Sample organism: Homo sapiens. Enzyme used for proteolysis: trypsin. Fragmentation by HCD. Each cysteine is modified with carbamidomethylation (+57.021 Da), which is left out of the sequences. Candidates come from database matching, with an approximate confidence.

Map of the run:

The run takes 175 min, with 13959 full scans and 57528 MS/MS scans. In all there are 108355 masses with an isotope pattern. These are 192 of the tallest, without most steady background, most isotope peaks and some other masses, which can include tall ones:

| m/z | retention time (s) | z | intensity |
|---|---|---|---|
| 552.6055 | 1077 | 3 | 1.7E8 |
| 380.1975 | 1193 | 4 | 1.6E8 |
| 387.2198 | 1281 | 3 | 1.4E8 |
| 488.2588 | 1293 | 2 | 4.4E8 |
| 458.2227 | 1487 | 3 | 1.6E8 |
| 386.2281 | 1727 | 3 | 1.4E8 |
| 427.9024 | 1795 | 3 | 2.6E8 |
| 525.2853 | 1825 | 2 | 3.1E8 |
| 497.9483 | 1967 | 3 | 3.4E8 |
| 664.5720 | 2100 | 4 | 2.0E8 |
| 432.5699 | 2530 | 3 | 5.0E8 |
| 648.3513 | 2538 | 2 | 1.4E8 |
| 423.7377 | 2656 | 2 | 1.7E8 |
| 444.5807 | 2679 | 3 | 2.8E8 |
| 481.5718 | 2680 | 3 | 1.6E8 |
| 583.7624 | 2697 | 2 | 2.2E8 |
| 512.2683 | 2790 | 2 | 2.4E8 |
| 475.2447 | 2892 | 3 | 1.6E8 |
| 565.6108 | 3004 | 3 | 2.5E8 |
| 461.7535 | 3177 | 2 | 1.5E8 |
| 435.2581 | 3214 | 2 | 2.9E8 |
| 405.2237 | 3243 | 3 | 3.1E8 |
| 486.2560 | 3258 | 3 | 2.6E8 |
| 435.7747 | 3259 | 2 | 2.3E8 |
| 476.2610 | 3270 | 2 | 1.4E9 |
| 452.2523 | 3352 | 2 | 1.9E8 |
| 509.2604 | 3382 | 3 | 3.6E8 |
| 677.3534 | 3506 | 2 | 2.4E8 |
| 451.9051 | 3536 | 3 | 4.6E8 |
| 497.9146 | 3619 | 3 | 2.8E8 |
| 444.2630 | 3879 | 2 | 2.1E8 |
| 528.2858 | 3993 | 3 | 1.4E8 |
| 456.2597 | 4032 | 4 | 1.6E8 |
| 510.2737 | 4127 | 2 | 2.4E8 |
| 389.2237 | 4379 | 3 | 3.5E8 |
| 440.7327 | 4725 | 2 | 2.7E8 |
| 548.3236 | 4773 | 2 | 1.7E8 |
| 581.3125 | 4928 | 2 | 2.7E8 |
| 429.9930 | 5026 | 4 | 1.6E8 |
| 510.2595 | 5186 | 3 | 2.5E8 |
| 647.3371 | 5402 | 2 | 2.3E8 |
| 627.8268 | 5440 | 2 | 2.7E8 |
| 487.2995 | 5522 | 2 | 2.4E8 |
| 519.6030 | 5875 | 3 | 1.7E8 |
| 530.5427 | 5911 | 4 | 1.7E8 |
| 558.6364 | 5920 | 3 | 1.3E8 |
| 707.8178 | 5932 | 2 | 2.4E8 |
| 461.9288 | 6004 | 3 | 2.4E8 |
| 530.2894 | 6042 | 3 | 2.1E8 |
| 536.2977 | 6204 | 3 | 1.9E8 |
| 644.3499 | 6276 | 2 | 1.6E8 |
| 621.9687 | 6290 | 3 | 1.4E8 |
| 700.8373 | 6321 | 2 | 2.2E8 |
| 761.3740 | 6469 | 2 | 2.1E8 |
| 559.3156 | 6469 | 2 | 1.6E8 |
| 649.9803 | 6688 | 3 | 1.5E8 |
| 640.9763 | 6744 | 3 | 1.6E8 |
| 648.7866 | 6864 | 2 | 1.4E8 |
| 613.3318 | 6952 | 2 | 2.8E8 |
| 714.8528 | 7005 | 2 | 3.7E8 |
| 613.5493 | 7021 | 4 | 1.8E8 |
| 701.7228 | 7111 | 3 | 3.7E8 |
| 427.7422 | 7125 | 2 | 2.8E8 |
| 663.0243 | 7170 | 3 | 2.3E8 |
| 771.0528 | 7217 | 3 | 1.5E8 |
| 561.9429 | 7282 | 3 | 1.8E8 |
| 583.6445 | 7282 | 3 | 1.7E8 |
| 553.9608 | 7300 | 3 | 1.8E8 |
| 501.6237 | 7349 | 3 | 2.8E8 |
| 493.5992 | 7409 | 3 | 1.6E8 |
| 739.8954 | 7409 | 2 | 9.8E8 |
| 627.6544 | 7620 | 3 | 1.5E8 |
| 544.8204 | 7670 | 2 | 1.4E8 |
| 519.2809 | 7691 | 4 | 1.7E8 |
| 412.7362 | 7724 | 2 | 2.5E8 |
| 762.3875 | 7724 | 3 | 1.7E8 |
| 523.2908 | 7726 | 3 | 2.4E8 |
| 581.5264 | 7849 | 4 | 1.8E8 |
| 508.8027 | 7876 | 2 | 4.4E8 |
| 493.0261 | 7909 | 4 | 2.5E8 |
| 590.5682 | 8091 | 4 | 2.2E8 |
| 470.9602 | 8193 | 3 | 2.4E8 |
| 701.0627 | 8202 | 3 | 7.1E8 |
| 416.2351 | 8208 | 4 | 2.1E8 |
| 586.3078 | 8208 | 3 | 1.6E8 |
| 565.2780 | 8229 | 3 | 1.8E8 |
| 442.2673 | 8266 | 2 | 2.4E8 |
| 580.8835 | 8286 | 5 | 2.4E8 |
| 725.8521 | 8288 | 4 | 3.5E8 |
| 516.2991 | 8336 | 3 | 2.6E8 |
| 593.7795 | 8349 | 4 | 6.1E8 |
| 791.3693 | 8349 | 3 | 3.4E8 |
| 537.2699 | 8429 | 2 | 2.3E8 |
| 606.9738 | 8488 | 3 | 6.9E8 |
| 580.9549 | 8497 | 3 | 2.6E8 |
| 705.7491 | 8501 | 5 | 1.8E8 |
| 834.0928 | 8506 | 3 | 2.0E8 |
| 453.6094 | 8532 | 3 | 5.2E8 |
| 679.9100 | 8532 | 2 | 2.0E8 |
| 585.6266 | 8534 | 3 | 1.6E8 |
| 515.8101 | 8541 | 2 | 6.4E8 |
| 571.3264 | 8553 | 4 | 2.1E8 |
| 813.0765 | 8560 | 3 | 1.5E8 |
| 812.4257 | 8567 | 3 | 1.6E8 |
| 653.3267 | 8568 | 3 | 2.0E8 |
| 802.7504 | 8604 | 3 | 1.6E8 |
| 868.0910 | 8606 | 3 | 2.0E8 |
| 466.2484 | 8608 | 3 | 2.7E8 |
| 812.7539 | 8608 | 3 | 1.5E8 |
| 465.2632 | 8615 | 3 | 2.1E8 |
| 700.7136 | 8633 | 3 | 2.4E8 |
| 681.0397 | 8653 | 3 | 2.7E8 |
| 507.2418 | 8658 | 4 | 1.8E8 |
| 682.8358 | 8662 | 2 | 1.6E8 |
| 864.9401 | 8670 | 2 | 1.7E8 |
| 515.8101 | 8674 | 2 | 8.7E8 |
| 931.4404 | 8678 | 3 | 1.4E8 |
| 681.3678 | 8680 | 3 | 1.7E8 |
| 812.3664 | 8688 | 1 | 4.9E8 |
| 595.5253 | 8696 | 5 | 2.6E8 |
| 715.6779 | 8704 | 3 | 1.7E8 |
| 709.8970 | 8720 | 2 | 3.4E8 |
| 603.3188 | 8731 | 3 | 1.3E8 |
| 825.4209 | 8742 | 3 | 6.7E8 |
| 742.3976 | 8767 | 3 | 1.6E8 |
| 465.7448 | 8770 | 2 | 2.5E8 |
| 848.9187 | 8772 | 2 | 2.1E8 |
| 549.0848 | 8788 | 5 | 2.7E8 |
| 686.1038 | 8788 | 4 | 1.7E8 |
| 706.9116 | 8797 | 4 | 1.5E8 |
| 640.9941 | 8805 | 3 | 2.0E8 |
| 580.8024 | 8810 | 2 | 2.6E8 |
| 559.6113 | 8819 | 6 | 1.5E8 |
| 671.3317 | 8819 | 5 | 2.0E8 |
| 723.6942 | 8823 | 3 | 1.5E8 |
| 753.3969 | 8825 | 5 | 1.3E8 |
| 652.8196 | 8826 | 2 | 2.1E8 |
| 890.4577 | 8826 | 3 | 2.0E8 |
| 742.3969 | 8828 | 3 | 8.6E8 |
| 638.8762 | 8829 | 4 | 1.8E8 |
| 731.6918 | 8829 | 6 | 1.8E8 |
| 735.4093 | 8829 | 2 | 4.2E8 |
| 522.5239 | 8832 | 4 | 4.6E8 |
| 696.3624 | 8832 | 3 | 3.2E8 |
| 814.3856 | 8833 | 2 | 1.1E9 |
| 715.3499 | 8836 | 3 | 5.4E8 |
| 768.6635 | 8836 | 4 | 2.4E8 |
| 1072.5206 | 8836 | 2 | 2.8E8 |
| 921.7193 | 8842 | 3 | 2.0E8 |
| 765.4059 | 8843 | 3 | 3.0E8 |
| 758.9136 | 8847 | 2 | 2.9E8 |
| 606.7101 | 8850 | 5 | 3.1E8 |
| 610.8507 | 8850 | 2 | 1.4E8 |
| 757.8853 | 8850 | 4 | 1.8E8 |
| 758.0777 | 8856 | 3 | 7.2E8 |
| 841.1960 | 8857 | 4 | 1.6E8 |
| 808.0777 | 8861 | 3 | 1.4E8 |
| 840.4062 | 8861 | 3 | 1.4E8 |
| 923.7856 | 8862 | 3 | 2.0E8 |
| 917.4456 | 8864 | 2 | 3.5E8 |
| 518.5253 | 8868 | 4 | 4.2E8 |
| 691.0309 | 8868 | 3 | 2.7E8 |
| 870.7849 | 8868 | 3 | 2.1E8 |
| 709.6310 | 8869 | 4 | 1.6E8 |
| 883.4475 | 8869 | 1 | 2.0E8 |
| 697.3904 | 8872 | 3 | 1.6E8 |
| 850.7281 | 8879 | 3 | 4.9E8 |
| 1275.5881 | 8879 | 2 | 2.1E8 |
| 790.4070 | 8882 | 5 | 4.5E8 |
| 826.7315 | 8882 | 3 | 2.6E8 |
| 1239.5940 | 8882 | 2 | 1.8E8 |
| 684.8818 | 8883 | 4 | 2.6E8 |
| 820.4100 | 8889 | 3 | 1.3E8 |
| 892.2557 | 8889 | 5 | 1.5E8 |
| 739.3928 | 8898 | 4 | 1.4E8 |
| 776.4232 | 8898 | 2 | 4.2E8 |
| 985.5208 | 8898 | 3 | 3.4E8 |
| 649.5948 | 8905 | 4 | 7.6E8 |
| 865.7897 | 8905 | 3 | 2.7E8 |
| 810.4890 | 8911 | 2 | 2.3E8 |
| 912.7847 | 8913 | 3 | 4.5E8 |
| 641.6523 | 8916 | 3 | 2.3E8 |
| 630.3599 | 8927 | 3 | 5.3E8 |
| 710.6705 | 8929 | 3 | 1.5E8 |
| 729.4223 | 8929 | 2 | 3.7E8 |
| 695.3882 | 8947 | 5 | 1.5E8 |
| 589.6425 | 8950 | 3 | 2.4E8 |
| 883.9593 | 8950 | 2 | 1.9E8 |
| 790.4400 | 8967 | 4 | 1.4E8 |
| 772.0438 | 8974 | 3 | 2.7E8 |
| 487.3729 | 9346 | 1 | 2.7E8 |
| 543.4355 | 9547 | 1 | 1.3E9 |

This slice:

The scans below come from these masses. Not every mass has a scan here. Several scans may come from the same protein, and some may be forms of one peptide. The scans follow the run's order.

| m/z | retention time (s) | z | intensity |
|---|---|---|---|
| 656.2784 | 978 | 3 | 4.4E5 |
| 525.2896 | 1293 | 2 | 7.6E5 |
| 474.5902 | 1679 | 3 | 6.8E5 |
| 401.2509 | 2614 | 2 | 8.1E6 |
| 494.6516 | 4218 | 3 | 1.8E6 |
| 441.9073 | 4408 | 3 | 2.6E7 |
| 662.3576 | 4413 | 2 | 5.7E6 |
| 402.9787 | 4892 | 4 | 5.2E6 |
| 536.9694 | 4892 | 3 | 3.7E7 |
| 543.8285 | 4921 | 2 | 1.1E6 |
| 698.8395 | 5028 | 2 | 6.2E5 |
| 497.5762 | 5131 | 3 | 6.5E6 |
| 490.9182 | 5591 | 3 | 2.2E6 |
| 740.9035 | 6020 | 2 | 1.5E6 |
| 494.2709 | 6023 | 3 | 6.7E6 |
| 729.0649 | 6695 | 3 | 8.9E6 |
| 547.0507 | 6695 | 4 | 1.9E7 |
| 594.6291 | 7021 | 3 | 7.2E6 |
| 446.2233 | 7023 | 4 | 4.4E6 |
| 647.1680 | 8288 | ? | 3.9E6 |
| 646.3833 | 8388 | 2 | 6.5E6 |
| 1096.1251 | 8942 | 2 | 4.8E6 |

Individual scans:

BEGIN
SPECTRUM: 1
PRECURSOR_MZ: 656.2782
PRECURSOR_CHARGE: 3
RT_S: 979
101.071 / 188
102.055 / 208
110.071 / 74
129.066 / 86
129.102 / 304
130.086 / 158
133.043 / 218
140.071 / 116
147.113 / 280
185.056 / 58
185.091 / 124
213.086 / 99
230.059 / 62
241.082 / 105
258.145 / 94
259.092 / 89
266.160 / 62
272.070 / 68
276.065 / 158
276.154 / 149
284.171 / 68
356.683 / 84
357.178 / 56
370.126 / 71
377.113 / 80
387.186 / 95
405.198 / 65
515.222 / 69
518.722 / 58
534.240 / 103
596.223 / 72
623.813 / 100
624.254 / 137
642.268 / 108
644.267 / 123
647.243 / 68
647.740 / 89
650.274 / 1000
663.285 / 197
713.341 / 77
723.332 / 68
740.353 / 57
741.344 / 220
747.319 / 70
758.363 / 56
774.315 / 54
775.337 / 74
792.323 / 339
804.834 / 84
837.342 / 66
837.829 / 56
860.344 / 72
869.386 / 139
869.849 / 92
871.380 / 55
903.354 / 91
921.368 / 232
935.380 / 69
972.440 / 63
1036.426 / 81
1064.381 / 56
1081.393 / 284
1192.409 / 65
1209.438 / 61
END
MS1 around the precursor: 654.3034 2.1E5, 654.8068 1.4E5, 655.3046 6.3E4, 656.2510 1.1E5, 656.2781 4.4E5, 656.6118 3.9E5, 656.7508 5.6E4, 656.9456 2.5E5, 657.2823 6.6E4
Leading candidate: QTEDKGVQCEEEEEEK (prob. 0.99)
From: Gephyrin (GPHN, Q9NQX3)
What each peak is: 101.071 a1; 102.055 immonium E; 129.102 y1-H2O; 130.086 y1-NH3; 133.043 immonium C(cam); 147.113 y1; 213.086 b2-NH3; 241.082 internal EE-H2O; 258.145 y2-H2O; 259.092 internal EE; 276.154 y2; 387.186 y3-H2O; 405.198 y3; 515.222 b9-NH3 2+; 534.240 y4; 596.223 y9-H2O 2+; 642.268 b6-NH3; 644.267 b11-NH3 2+; 650.274 precursor-H2O 3+; 663.285 y5; 740.353 b7-H2O; 741.344 b7-NH3; 747.319 y12 2+; 758.363 b7; 774.315 y6-H2O; 792.323 y6; 804.834 y13 2+; 837.342 b14-H2O 2+; 837.829 b14-NH3 2+; 860.344 y14-H2O 2+; 869.386 b8-NH3; 903.354 y7-H2O; 921.368 y7; 1064.381 y8-NH3; 1081.393 y8; 1192.409 y9-NH3; 1209.438 y9

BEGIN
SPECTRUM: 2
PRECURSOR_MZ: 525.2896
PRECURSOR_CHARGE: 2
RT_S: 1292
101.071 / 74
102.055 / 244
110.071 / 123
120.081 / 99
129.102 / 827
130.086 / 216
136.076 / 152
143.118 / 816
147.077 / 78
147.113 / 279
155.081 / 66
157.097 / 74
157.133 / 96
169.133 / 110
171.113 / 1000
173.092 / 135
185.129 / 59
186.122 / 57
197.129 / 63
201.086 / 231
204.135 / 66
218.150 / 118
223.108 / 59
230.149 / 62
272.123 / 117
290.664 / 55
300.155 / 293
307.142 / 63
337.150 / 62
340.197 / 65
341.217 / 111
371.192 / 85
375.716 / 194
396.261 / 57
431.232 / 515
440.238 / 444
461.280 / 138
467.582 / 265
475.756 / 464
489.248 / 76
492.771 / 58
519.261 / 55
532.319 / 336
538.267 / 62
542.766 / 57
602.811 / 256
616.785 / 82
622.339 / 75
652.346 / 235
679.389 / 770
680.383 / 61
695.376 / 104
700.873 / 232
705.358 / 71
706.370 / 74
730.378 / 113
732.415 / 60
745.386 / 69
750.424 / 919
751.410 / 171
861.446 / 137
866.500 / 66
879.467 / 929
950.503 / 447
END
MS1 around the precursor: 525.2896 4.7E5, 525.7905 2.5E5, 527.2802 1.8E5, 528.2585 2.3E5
Leading candidate: VAEAFARTGK (prob. 0.99)
From: Glycerol-3-phosphate dehydrogenase 1-like protein (GPD1L, Q8N335) (or a close relative)
What each peak is: 102.055 immonium E; 120.081 immonium F; 129.102 y1-H2O; 130.086 y1-NH3; 143.118 a2; 147.113 y1; 171.113 b2; 173.092 internal AE-CO; 186.122 y2-H2O; 201.086 internal AE; 204.135 y2; 272.123 internal AEA; 300.155 b3; 340.197 y6 2+; 371.192 b4; 375.716 y7 2+; 431.232 y8-H2O 2+; 440.238 y8 2+; 461.280 y4; 475.756 y9 2+; 532.319 y5; 679.389 y6; 732.415 y7-H2O; 750.424 y7; 879.467 y8; 950.503 y9

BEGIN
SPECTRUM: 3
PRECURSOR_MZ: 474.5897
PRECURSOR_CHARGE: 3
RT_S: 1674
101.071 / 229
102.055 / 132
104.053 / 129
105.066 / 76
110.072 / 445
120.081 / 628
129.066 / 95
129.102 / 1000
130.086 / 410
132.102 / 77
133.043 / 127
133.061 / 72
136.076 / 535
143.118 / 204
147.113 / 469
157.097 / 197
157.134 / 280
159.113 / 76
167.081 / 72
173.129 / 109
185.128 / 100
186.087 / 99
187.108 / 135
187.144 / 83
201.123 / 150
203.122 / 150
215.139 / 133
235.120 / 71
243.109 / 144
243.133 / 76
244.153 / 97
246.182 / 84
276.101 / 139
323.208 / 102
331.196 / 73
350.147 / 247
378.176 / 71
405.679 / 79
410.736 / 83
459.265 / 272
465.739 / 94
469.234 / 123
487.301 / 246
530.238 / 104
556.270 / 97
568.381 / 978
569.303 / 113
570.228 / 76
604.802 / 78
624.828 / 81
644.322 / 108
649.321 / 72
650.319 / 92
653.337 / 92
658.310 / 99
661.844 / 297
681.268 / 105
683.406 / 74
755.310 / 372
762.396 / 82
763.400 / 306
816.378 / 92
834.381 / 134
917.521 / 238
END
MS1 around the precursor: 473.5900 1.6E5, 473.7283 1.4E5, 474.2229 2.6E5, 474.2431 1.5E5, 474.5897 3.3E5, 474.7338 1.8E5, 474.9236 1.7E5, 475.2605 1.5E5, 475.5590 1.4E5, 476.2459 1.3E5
Leading candidate: VGQGYPHDPPKVK (prob. 0.99)
From: NEDD8-conjugating enzyme Ubc12 (UBE2M, P61081)
What each peak is: 101.071 immonium Q; 110.072 immonium H; 129.102 a2; 130.086 y1-NH3; 136.076 immonium Y; 147.113 y1; 157.097 b2; 186.087 internal GQ; 235.120 internal PH; 243.109 internal GQG; 246.182 y2; 323.208 internal PPK; 350.147 internal PHD; 410.736 y7 2+; 459.265 y8 2+; 568.381 y5; 569.303 y10 2+; 624.828 y11-NH3 2+; 653.337 y12-NH3 2+; 661.844 y12 2+; 683.406 y6; 917.521 y8

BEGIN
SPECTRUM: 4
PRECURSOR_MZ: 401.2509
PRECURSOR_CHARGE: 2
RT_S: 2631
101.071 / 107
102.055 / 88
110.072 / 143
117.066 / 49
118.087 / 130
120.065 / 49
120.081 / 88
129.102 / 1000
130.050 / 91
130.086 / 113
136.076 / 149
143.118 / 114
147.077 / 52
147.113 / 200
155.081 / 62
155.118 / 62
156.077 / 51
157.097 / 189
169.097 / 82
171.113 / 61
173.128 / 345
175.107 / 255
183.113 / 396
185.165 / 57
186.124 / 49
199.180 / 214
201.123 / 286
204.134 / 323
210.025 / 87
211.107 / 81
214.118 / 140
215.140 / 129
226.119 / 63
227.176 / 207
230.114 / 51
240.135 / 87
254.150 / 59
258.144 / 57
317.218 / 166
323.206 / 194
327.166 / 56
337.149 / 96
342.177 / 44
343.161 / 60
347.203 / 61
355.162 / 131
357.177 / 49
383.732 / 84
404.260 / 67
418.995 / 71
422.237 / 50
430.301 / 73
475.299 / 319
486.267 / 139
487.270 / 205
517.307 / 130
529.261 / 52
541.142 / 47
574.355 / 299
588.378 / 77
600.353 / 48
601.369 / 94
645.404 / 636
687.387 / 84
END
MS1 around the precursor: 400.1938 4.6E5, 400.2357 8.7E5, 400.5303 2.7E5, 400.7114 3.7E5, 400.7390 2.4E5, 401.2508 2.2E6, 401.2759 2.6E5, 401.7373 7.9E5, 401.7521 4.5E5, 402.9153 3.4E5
Leading candidate: GVGLATRK (prob. 0.98)
From: Myelin P2 protein (PMP2, P02689)
What each peak is: 129.102 a2; 130.086 y1-NH3; 147.113 y1; 157.097 b2; 186.124 a3; 214.118 b3; 323.206 y6 2+; 404.260 y3; 475.299 y4; 588.378 y5; 645.404 y6

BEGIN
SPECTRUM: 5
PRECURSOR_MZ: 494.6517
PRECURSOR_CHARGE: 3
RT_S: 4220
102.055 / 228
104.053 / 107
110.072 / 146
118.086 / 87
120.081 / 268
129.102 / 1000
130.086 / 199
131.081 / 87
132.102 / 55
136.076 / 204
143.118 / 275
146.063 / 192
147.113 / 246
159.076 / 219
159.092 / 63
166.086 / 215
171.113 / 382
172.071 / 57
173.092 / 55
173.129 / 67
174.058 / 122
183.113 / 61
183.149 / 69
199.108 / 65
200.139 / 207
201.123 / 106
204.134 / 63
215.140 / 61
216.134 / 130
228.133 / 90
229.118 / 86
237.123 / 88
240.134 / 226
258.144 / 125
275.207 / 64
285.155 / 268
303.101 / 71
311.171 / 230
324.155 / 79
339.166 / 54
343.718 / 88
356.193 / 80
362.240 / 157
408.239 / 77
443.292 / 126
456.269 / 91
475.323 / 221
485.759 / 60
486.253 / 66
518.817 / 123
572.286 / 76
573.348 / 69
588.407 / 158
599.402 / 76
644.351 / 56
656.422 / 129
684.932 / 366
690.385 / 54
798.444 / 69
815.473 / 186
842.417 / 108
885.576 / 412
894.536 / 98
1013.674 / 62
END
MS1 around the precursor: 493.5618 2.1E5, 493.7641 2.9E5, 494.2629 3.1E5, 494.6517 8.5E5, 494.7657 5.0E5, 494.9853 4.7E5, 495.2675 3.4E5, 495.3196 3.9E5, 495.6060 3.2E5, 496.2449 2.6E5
Leading candidate: LGNLAKPTVIISKK (prob. 0.98)
From: Myelin P2 protein (PMP2, P02689)
What each peak is: 129.102 y1-H2O; 130.086 y1-NH3; 143.118 a2; 147.113 y1; 171.113 b2; 275.207 y2; 285.155 b3; 356.193 internal GNLA; 362.240 y3; 443.292 y8 2+; 475.323 y4; 588.407 y5; 599.402 y11 2+; 656.422 y12 2+; 684.932 y13 2+; 885.576 y8; 894.536 b9; 1013.674 y9

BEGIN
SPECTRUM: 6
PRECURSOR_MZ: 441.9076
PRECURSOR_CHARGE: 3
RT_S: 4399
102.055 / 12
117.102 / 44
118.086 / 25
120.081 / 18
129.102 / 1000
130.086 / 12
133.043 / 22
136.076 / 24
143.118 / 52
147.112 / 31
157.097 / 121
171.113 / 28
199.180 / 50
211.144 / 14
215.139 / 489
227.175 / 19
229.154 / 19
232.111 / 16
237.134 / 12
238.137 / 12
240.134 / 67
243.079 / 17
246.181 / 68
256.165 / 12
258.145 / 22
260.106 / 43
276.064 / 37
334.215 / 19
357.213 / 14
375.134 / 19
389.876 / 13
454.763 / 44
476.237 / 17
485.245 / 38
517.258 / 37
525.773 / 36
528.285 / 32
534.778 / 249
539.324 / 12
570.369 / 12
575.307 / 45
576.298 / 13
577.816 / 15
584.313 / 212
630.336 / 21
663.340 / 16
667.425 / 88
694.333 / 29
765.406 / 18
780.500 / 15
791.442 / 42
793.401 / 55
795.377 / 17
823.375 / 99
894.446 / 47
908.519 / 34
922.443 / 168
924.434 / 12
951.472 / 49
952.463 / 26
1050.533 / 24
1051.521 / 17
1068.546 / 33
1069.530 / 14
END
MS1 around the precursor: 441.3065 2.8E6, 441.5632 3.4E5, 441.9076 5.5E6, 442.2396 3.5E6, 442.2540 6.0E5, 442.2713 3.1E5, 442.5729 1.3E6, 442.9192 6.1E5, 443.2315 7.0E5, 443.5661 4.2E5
Leading candidate: GVVCTRIYEKV (prob. 0.99)
From: Myelin P2 protein (PMP2, P02689)
What each peak is: 102.055 immonium E; 118.086 y1; 129.102 a2; 133.043 immonium C(cam); 136.076 immonium Y; 157.097 b2; 229.154 y2-NH3; 232.111 internal VC-CO; 240.134 internal EK-H2O; 246.181 y2; 256.165 b3; 258.145 internal EK; 260.106 internal VC; 357.213 y3-H2O; 389.876 y9 3+; 454.763 y7 2+; 517.258 internal VCTR; 525.773 y8-H2O 2+; 534.778 y8 2+; 575.307 y9-H2O 2+; 584.313 y9 2+; 908.519 y7; 1050.533 y8-H2O; 1051.521 y8-NH3; 1068.546 y8

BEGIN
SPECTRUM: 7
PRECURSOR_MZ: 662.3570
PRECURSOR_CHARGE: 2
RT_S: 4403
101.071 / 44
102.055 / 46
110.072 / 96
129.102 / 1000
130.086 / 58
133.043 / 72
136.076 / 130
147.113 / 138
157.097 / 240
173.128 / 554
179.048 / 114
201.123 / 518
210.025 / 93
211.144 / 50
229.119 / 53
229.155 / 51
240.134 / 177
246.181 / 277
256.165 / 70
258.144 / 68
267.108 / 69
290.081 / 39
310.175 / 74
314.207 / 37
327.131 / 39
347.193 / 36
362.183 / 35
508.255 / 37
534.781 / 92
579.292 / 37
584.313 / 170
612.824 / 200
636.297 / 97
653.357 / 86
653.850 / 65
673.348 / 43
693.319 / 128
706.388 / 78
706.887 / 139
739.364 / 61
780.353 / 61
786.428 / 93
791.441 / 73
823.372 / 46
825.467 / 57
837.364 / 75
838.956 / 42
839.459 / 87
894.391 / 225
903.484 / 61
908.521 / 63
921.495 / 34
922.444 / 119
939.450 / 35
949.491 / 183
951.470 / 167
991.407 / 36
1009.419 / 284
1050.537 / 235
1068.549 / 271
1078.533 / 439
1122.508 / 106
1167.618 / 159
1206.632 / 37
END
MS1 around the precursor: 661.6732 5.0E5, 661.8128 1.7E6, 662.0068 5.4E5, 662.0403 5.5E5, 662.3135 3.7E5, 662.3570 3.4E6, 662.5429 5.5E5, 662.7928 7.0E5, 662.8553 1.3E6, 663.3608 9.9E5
Same neutral mass as scan 6, in a different charge state and at about the same time. The peaks in common include scan 6's b2, b3, y2, y7, y8, y8 2+ and y9 2+.
Leading candidate: GVVCTRIYEKV (prob. 0.99)
From: Myelin P2 protein (PMP2, P02689)
What each peak is: 102.055 immonium E; 129.102 a2; 133.043 immonium C(cam); 136.076 immonium Y; 157.097 b2; 229.155 y2-NH3; 240.134 internal EK-H2O; 246.181 y2; 256.165 b3; 258.144 internal EK; 534.781 y8 2+; 584.313 y9 2+; 653.357 precursor-H2O 2+; 653.850 precursor-NH3 2+; 673.348 b6; 786.428 b7; 908.521 y7; 921.495 a8; 949.491 b8; 1050.537 y8-H2O; 1068.549 y8; 1078.533 b9; 1167.618 y9; 1206.632 b10

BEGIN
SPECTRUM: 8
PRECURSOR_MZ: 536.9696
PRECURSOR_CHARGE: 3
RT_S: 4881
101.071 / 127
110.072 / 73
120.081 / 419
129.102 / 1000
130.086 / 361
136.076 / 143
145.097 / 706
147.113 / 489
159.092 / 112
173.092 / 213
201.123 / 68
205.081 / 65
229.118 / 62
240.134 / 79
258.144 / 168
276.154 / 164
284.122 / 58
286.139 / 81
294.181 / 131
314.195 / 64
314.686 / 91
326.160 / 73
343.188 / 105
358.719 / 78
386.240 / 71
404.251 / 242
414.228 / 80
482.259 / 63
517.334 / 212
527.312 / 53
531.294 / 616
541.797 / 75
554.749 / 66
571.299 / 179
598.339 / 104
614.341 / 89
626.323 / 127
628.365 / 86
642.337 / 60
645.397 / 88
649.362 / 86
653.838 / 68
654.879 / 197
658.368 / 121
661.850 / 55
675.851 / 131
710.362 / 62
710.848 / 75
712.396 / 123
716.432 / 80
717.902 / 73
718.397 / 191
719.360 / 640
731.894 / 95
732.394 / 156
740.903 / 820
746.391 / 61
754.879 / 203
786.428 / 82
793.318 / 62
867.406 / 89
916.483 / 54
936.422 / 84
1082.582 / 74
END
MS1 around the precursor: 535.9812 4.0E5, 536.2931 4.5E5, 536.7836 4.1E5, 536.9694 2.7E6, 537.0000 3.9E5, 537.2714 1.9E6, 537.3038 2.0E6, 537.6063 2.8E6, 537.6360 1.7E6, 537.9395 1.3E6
Leading candidate: KGDIITIRTESTFK (prob. 0.99)
From: Myelin P2 protein (PMP2, P02689)
What each peak is: 120.081 immonium F; 129.102 y1-H2O; 130.086 y1-NH3; 147.113 y1; 284.122 b3-NH3; 286.139 internal GDI; 294.181 y2; 314.686 b6 2+; 386.240 a4; 414.228 b4; 482.259 y4; 527.312 b5; 531.294 precursor-NH3 3+; 541.797 y9 2+; 598.339 y10 2+; 628.365 b6; 649.362 b12-H2O 2+; 654.879 y11 2+; 658.368 b12 2+; 712.396 y12 2+; 731.894 b13 2+; 732.394 y13-NH3 2+; 740.903 y13 2+; 1082.582 y9

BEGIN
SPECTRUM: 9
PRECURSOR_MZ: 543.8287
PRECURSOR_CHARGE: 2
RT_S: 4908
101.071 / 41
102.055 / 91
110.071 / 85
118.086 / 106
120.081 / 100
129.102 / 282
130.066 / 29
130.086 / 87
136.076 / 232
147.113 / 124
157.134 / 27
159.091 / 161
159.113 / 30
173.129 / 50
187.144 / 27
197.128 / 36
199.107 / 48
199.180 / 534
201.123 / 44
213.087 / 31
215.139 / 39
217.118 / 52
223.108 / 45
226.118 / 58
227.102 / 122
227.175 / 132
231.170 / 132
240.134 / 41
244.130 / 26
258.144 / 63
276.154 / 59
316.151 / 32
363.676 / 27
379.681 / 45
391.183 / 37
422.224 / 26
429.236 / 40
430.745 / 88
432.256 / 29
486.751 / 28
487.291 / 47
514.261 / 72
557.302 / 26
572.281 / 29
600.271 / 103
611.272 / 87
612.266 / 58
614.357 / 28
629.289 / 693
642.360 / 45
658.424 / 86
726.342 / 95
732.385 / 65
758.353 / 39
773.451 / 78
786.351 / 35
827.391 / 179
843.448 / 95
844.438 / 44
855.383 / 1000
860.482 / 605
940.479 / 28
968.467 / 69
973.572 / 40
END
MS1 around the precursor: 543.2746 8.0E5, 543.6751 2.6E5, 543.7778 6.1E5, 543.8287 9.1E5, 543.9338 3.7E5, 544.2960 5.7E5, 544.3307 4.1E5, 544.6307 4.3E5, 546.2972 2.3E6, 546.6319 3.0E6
Leading candidate: LISDIIREK (prob. 0.99)
From: Glycerol-3-phosphate dehydrogenase 1-like protein (GPD1L, Q8N335)
What each peak is: 102.055 immonium E; 129.102 y1-H2O; 130.086 y1-NH3; 147.113 y1; 199.180 a2; 227.175 b2; 258.144 y2-H2O; 276.154 y2; 316.151 internal ISD; 429.236 b4; 430.745 y7 2+; 432.256 y3; 487.291 y8 2+; 658.424 y5; 773.451 y6; 843.448 y7-NH3; 860.482 y7; 973.572 y8

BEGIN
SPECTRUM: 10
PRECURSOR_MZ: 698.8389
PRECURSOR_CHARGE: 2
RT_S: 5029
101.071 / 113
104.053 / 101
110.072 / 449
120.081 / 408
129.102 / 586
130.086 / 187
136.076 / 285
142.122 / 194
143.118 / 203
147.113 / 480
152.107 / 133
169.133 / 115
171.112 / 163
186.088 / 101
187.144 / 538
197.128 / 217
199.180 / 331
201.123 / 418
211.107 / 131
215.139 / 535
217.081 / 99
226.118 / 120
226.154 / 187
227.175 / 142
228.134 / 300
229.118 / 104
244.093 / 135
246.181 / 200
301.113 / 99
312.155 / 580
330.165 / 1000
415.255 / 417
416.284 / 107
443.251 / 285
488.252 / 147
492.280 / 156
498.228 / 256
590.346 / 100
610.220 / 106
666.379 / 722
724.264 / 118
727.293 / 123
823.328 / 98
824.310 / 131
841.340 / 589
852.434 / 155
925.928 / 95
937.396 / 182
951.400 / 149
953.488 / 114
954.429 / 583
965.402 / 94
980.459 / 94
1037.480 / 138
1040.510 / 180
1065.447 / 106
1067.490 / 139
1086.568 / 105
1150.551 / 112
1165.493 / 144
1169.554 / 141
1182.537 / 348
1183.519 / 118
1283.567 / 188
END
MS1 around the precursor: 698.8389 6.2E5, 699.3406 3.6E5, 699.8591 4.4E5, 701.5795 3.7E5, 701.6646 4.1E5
Leading candidate: LTDIINNDHENV (prob. 0.98)
From: Glycerol-3-phosphate dehydrogenase 1-like protein (GPD1L, Q8N335)
What each peak is: 110.072 immonium H; 187.144 a2; 197.128 b2-H2O; 199.180 internal II-CO; 201.123 internal DI-CO; 215.139 b2; 217.081 internal TD; 227.175 internal II; 228.134 internal IN; 229.118 internal DI; 244.093 internal EN; 312.155 b3-H2O; 330.165 b3; 415.255 a4; 443.251 b4; 498.228 y4; 727.293 y6; 823.328 y7-H2O; 824.310 y7-NH3; 841.340 y7; 937.396 y8-NH3; 954.429 y8; 1165.493 y10-NH3; 1182.537 y10; 1283.567 y11

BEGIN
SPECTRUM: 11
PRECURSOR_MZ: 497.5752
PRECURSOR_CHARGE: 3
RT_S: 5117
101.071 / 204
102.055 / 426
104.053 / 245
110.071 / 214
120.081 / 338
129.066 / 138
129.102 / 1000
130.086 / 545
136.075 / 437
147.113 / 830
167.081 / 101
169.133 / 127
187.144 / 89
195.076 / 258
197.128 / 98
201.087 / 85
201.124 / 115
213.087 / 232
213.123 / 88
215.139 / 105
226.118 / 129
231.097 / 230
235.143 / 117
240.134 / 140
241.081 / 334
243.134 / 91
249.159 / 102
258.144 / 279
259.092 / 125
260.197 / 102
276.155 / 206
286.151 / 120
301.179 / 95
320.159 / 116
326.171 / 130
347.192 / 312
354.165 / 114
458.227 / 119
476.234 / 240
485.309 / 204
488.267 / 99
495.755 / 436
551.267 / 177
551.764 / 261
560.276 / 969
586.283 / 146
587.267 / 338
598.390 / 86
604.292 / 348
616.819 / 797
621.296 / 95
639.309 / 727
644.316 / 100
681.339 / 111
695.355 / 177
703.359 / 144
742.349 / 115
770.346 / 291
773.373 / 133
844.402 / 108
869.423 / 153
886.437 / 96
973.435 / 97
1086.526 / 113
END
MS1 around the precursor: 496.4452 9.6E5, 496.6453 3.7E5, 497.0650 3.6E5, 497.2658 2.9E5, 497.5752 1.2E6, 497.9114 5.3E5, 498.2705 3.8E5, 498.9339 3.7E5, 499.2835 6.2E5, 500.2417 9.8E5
Leading candidate: EEIERMVQEAEK (prob. 0.99)
From: Heat shock 70 kDa protein 1A (HSPA1A, P0DMV8)
What each peak is: 101.071 immonium Q; 102.055 a1; 104.053 immonium M; 129.102 y1-H2O; 130.086 y1-NH3; 147.113 y1; 201.087 internal EA; 215.139 internal EI-CO; 231.097 a2; 241.081 b2-H2O; 243.134 internal EI; 258.144 y2-H2O; 259.092 b2; 276.155 y2; 286.151 internal ER; 320.159 b5-H2O 2+; 347.192 y3; 354.165 b3-H2O; 458.227 y4-H2O; 476.234 y4; 495.755 y8 2+; 551.267 y9-H2O 2+; 551.764 y9-NH3 2+; 560.276 y9 2+; 586.283 y5-H2O; 587.267 y5-NH3; 604.292 y5; 616.819 y10 2+; 639.309 b5-H2O; 681.339 y11 2+; 703.359 y6; 770.346 b6-H2O; 869.423 b7-H2O

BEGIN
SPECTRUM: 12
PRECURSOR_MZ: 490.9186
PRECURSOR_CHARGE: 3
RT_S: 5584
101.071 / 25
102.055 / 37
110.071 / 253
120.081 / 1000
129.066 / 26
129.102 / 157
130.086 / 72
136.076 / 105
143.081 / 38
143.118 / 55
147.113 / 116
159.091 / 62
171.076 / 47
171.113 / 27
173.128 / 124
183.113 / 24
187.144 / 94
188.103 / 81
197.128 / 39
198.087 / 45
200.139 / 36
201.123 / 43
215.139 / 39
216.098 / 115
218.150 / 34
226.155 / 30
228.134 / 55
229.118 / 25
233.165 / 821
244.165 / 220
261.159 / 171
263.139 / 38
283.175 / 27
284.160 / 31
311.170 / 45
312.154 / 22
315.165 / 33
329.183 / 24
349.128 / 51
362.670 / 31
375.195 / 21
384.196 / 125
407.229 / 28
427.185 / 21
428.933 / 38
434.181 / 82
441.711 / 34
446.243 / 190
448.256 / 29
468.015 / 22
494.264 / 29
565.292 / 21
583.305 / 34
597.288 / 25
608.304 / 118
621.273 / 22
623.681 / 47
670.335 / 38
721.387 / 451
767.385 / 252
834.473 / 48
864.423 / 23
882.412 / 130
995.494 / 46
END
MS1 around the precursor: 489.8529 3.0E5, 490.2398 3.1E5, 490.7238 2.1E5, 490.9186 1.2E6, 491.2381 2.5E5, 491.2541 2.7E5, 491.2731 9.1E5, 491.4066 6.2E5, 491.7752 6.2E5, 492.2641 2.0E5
Leading candidate: LQSFLDPSVT(ph)RK (prob. 0.60) / LQSFLDPS(ph)VTRK (prob. 0.15)
From: Formin-like protein 3 (FMNL3, Q8IVF7), if the peptide is right
What each peak is (best match): 101.071 immonium Q; 120.081 immonium F; 129.102 y1-H2O; 130.086 y1-NH3; 147.113 y1; 284.160 internal PSV; 311.170 b3-H2O; 312.154 b3-NH3; 329.183 b3; 375.195 y6-H2O 2+; 384.196 y6 2+; 441.711 y7 2+; 565.292 y4-H2O; 583.305 y4; 670.335 y5; 767.385 y6; 882.412 y7; 995.494 y8

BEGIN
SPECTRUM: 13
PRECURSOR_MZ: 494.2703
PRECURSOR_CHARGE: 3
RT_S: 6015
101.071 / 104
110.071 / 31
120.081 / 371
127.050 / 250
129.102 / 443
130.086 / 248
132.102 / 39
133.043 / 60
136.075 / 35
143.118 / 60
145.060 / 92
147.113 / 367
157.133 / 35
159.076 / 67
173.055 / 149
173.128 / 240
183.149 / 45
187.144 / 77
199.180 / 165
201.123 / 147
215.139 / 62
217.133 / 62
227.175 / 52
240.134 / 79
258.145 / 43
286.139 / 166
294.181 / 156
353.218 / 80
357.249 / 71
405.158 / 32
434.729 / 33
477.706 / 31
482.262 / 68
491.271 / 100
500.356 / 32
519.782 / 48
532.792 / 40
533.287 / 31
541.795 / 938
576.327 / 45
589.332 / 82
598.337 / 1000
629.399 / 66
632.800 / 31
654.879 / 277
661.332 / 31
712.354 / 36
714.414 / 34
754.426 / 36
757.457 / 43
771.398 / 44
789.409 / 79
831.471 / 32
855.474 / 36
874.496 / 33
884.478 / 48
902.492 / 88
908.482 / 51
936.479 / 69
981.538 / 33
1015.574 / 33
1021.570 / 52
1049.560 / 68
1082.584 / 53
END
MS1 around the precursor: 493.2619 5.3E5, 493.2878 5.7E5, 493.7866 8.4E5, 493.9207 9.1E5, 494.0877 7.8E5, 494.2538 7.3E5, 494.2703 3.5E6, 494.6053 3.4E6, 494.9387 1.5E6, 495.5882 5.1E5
Against scan 8, this peptide measures about 128.10 Da lighter. Shared peaks include scan 8's y1, y2, y4, y9, y9 2+, y10 2+ and y11 2+.
Leading candidate: GDIITIRTESTFK (prob. 0.99)
From: Myelin P2 protein (PMP2, P02689)
What each peak is: 120.081 immonium F; 129.102 y1-H2O; 130.086 y1-NH3; 145.060 a2; 147.113 y1; 173.055 b2; 187.144 internal IT-CO; 199.180 internal II-CO; 215.139 internal IT; 227.175 internal II; 258.145 a3; 286.139 b3; 294.181 y2; 434.729 y7 2+; 482.262 y4; 491.271 y8 2+; 532.792 y9-H2O 2+; 533.287 y9-NH3 2+; 541.795 y9 2+; 589.332 y10-H2O 2+; 598.337 y10 2+; 654.879 y11 2+; 712.354 y6; 981.538 y8; 1082.584 y9

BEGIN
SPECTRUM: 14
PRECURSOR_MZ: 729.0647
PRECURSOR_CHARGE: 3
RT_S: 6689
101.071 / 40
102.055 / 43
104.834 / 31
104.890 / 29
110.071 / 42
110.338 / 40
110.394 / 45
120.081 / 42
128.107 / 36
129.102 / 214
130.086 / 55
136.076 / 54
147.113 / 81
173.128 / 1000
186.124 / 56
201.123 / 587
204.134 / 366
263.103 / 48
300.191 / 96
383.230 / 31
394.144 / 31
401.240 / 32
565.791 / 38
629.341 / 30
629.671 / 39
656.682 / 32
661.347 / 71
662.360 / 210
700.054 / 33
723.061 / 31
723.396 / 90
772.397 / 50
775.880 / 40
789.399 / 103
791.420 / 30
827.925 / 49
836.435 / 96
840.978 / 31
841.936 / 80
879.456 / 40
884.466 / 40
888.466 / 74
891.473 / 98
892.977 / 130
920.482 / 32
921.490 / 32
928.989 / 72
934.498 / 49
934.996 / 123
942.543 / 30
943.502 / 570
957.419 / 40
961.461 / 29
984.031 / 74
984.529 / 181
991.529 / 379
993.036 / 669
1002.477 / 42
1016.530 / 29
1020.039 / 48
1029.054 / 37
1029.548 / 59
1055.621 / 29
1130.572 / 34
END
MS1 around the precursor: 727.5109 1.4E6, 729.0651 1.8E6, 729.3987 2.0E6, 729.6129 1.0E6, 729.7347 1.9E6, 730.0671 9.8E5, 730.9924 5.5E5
Leading candidate: SIVTLQRGSLNQVQRWDGK (prob. 0.99)
From: Myelin P2 protein (PMP2, P02689)
What each peak is: 101.071 immonium Q; 129.102 y1-H2O; 130.086 y1-NH3; 147.113 y1; 173.128 a2; 186.124 y2-H2O; 201.123 b2; 204.134 y2; 300.191 b3; 383.230 b4-H2O; 401.240 b4; 565.791 y9 2+; 629.341 y16 3+; 629.671 y16 3+ isotope; 661.347 y5; 662.360 y17 3+; 700.054 y18 3+; 723.061 precursor-H2O 3+; 723.396 precursor-NH3 3+; 789.399 y6; 827.925 y14-NH3 2+; 836.435 y14 2+; 840.978 b15 2+; 884.466 y15-NH3 2+; 888.466 y7; 892.977 y15 2+; 934.498 y16-H2O 2+; 934.996 y16-NH3 2+; 942.543 b9; 943.502 y16 2+; 984.031 y17-H2O 2+; 984.529 y17-NH3 2+; 991.529 b17 2+; 993.036 y17 2+; 1016.530 y8; 1020.039 b18 2+; 1055.621 b10; 1130.572 y9

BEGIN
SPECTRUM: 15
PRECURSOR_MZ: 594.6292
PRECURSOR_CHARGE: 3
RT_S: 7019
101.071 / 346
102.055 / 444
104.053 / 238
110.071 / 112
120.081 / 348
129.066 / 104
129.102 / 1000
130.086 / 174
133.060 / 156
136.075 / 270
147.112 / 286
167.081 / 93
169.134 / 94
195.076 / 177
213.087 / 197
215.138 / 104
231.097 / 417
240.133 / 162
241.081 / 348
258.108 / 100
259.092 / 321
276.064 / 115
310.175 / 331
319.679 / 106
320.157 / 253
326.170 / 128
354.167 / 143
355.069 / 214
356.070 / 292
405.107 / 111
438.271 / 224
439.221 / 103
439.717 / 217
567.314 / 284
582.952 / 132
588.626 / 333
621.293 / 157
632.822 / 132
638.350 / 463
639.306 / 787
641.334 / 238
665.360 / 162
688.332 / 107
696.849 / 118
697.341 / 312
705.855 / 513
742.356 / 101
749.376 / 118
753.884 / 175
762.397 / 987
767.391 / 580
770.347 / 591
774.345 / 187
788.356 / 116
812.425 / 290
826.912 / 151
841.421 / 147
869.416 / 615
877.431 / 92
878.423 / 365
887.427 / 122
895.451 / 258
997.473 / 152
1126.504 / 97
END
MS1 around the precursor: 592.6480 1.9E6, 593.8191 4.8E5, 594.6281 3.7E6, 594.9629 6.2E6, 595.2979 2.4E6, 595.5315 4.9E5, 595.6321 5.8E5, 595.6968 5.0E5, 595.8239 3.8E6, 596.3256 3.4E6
Against scan 11, the neutral mass is about 291.16 Da heavier. The peaks in common include that scan's b2 and y1. Shifted by that mass, divided by the ion's charge: that scan's y2 to 567.314 (y4 here), y3 to 638.350 (y5 here), y4 to 767.391 (y6 here), y5 to 895.451 (y7 here), y8 2+ to 641.334 (y10 2+ here).
Leading candidate: EEIERMVQEAEKYK (prob. 0.99)
From: Heat shock 70 kDa protein 1A (HSPA1A, P0DMV8)
What each peak is: 101.071 immonium Q; 102.055 a1; 104.053 immonium M; 129.102 y1-H2O; 130.086 y1-NH3; 136.075 immonium Y; 147.112 y1; 231.097 a2; 241.081 b2-H2O; 258.108 internal QE; 259.092 b2; 310.175 y2; 319.679 y5 2+; 320.157 b5-H2O 2+; 354.167 b3-H2O; 438.271 y3; 439.221 y7-H2O 2+; 439.717 y7-NH3 2+; 567.314 y4; 588.626 precursor-H2O 3+; 632.822 y10-NH3 2+; 638.350 y5; 639.306 b5-H2O; 641.334 y10 2+; 696.849 y11-H2O 2+; 697.341 y11-NH3 2+; 705.855 y11 2+; 749.376 y6-H2O; 753.884 y12-NH3 2+; 762.397 y12 2+; 767.391 y6; 770.347 b6-H2O; 788.356 b6; 826.912 y13 2+; 869.416 b7-H2O; 878.423 y7-NH3; 887.427 b7; 895.451 y7; 997.473 b8-H2O

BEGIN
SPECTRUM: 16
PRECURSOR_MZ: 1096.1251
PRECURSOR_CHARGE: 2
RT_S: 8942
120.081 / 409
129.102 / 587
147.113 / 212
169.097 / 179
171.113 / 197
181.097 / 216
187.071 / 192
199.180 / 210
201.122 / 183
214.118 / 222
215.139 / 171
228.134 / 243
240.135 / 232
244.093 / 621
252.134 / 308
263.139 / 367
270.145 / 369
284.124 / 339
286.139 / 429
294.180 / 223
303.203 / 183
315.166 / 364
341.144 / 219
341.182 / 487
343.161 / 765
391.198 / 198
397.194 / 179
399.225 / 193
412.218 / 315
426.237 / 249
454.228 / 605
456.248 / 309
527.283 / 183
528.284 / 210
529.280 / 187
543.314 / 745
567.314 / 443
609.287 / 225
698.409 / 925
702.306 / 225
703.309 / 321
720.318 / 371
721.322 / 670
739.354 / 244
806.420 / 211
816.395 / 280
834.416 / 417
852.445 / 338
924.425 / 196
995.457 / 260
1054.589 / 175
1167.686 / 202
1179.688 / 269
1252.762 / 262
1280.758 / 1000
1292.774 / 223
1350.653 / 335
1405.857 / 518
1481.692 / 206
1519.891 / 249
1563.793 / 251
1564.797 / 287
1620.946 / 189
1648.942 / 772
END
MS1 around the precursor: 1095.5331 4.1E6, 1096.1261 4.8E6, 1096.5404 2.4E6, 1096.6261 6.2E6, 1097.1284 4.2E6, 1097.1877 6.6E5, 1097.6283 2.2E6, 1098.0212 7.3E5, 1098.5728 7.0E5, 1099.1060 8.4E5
Leading candidate: DAGVIAGLNVLRIINEPTAAAI (prob. 0.90)
From: Heat shock 70 kDa protein 1A (HSPA1A, P0DMV8) (or a close relative)
What each peak is: 187.071 b2; 214.118 internal AAA; 228.134 internal AGV; 244.093 b3; 252.134 internal PTA-H2O; 270.145 internal PTA; 315.166 a4; 341.144 internal NEP; 341.182 internal PTAA; 343.161 b4; 412.218 internal PTAAA; 454.228 internal INEP; 456.248 b5; 527.283 b6; 543.314 y6; 1179.688 b12; 1292.774 b13; 1405.857 b14; 1519.891 b15; 1620.946 a16; 1648.942 b16

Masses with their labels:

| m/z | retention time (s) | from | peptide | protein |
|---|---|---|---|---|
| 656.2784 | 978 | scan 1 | QTEDKGVQCEEEEEEK | GPHN |
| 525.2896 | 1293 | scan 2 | VAEAFARTGK | GPD1L (or a close relative) |
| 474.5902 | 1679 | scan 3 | VGQGYPHDPPKVK | UBE2M |
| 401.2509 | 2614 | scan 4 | GVGLATRK | PMP2 |
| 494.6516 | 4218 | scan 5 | LGNLAKPTVIISKK | PMP2 |
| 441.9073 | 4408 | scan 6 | GVVCTRIYEKV | PMP2 |
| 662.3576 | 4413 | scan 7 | GVVCTRIYEKV | PMP2 |
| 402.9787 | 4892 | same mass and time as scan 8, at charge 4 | KGDIITIRTESTFK | PMP2 |
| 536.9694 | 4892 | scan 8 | KGDIITIRTESTFK | PMP2 |
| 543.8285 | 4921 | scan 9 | LISDIIREK | GPD1L |
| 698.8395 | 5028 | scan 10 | LTDIINNDHENV | GPD1L |
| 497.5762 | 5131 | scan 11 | EEIERMVQEAEK | HSPA1A |
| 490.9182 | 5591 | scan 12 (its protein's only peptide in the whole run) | LQSFLDPSVT(ph)RK (uncertain) | FMNL3, if the peptide is right (rests on one peptide) |
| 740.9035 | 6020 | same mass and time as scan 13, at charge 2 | GDIITIRTESTFK | PMP2 |
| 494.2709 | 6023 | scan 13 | GDIITIRTESTFK | PMP2 |
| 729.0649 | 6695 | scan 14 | SIVTLQRGSLNQVQRWDGK | PMP2 |
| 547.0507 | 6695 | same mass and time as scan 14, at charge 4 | SIVTLQRGSLNQVQRWDGK | PMP2 |
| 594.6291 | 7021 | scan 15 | EEIERMVQEAEKYK | HSPA1A |
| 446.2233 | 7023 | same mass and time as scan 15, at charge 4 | EEIERMVQEAEKYK | HSPA1A |
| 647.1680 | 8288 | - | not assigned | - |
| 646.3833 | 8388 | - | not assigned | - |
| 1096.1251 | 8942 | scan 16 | DAGVIAGLNVLRIINEPTAAAI | HSPA1A (or a close relative) |

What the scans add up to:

- Scans 2, 9 and 10: 3 peptides of Glycerol-3-phosphate dehydrogenase 1-like protein (GPD1L, Q8N335). These scans cover residues 52-63, 133-141 and 275-284 of its 351 residues. 1 of the peptides could also come from a close relative.
- Scans 4, 5, 6, 7, 8, 13 and 14: 6 peptides of Myelin P2 protein (PMP2, P02689). These scans cover residues 25-59, 83-101 and 122-132 of its 132 residues.
- Scans 11, 15 and 16: 3 peptides of Heat shock 70 kDa protein 1A (HSPA1A, P0DMV8). These scans cover residues 160-181 and 513-526 of its 641 residues. 1 of the peptides could also come from a close relative.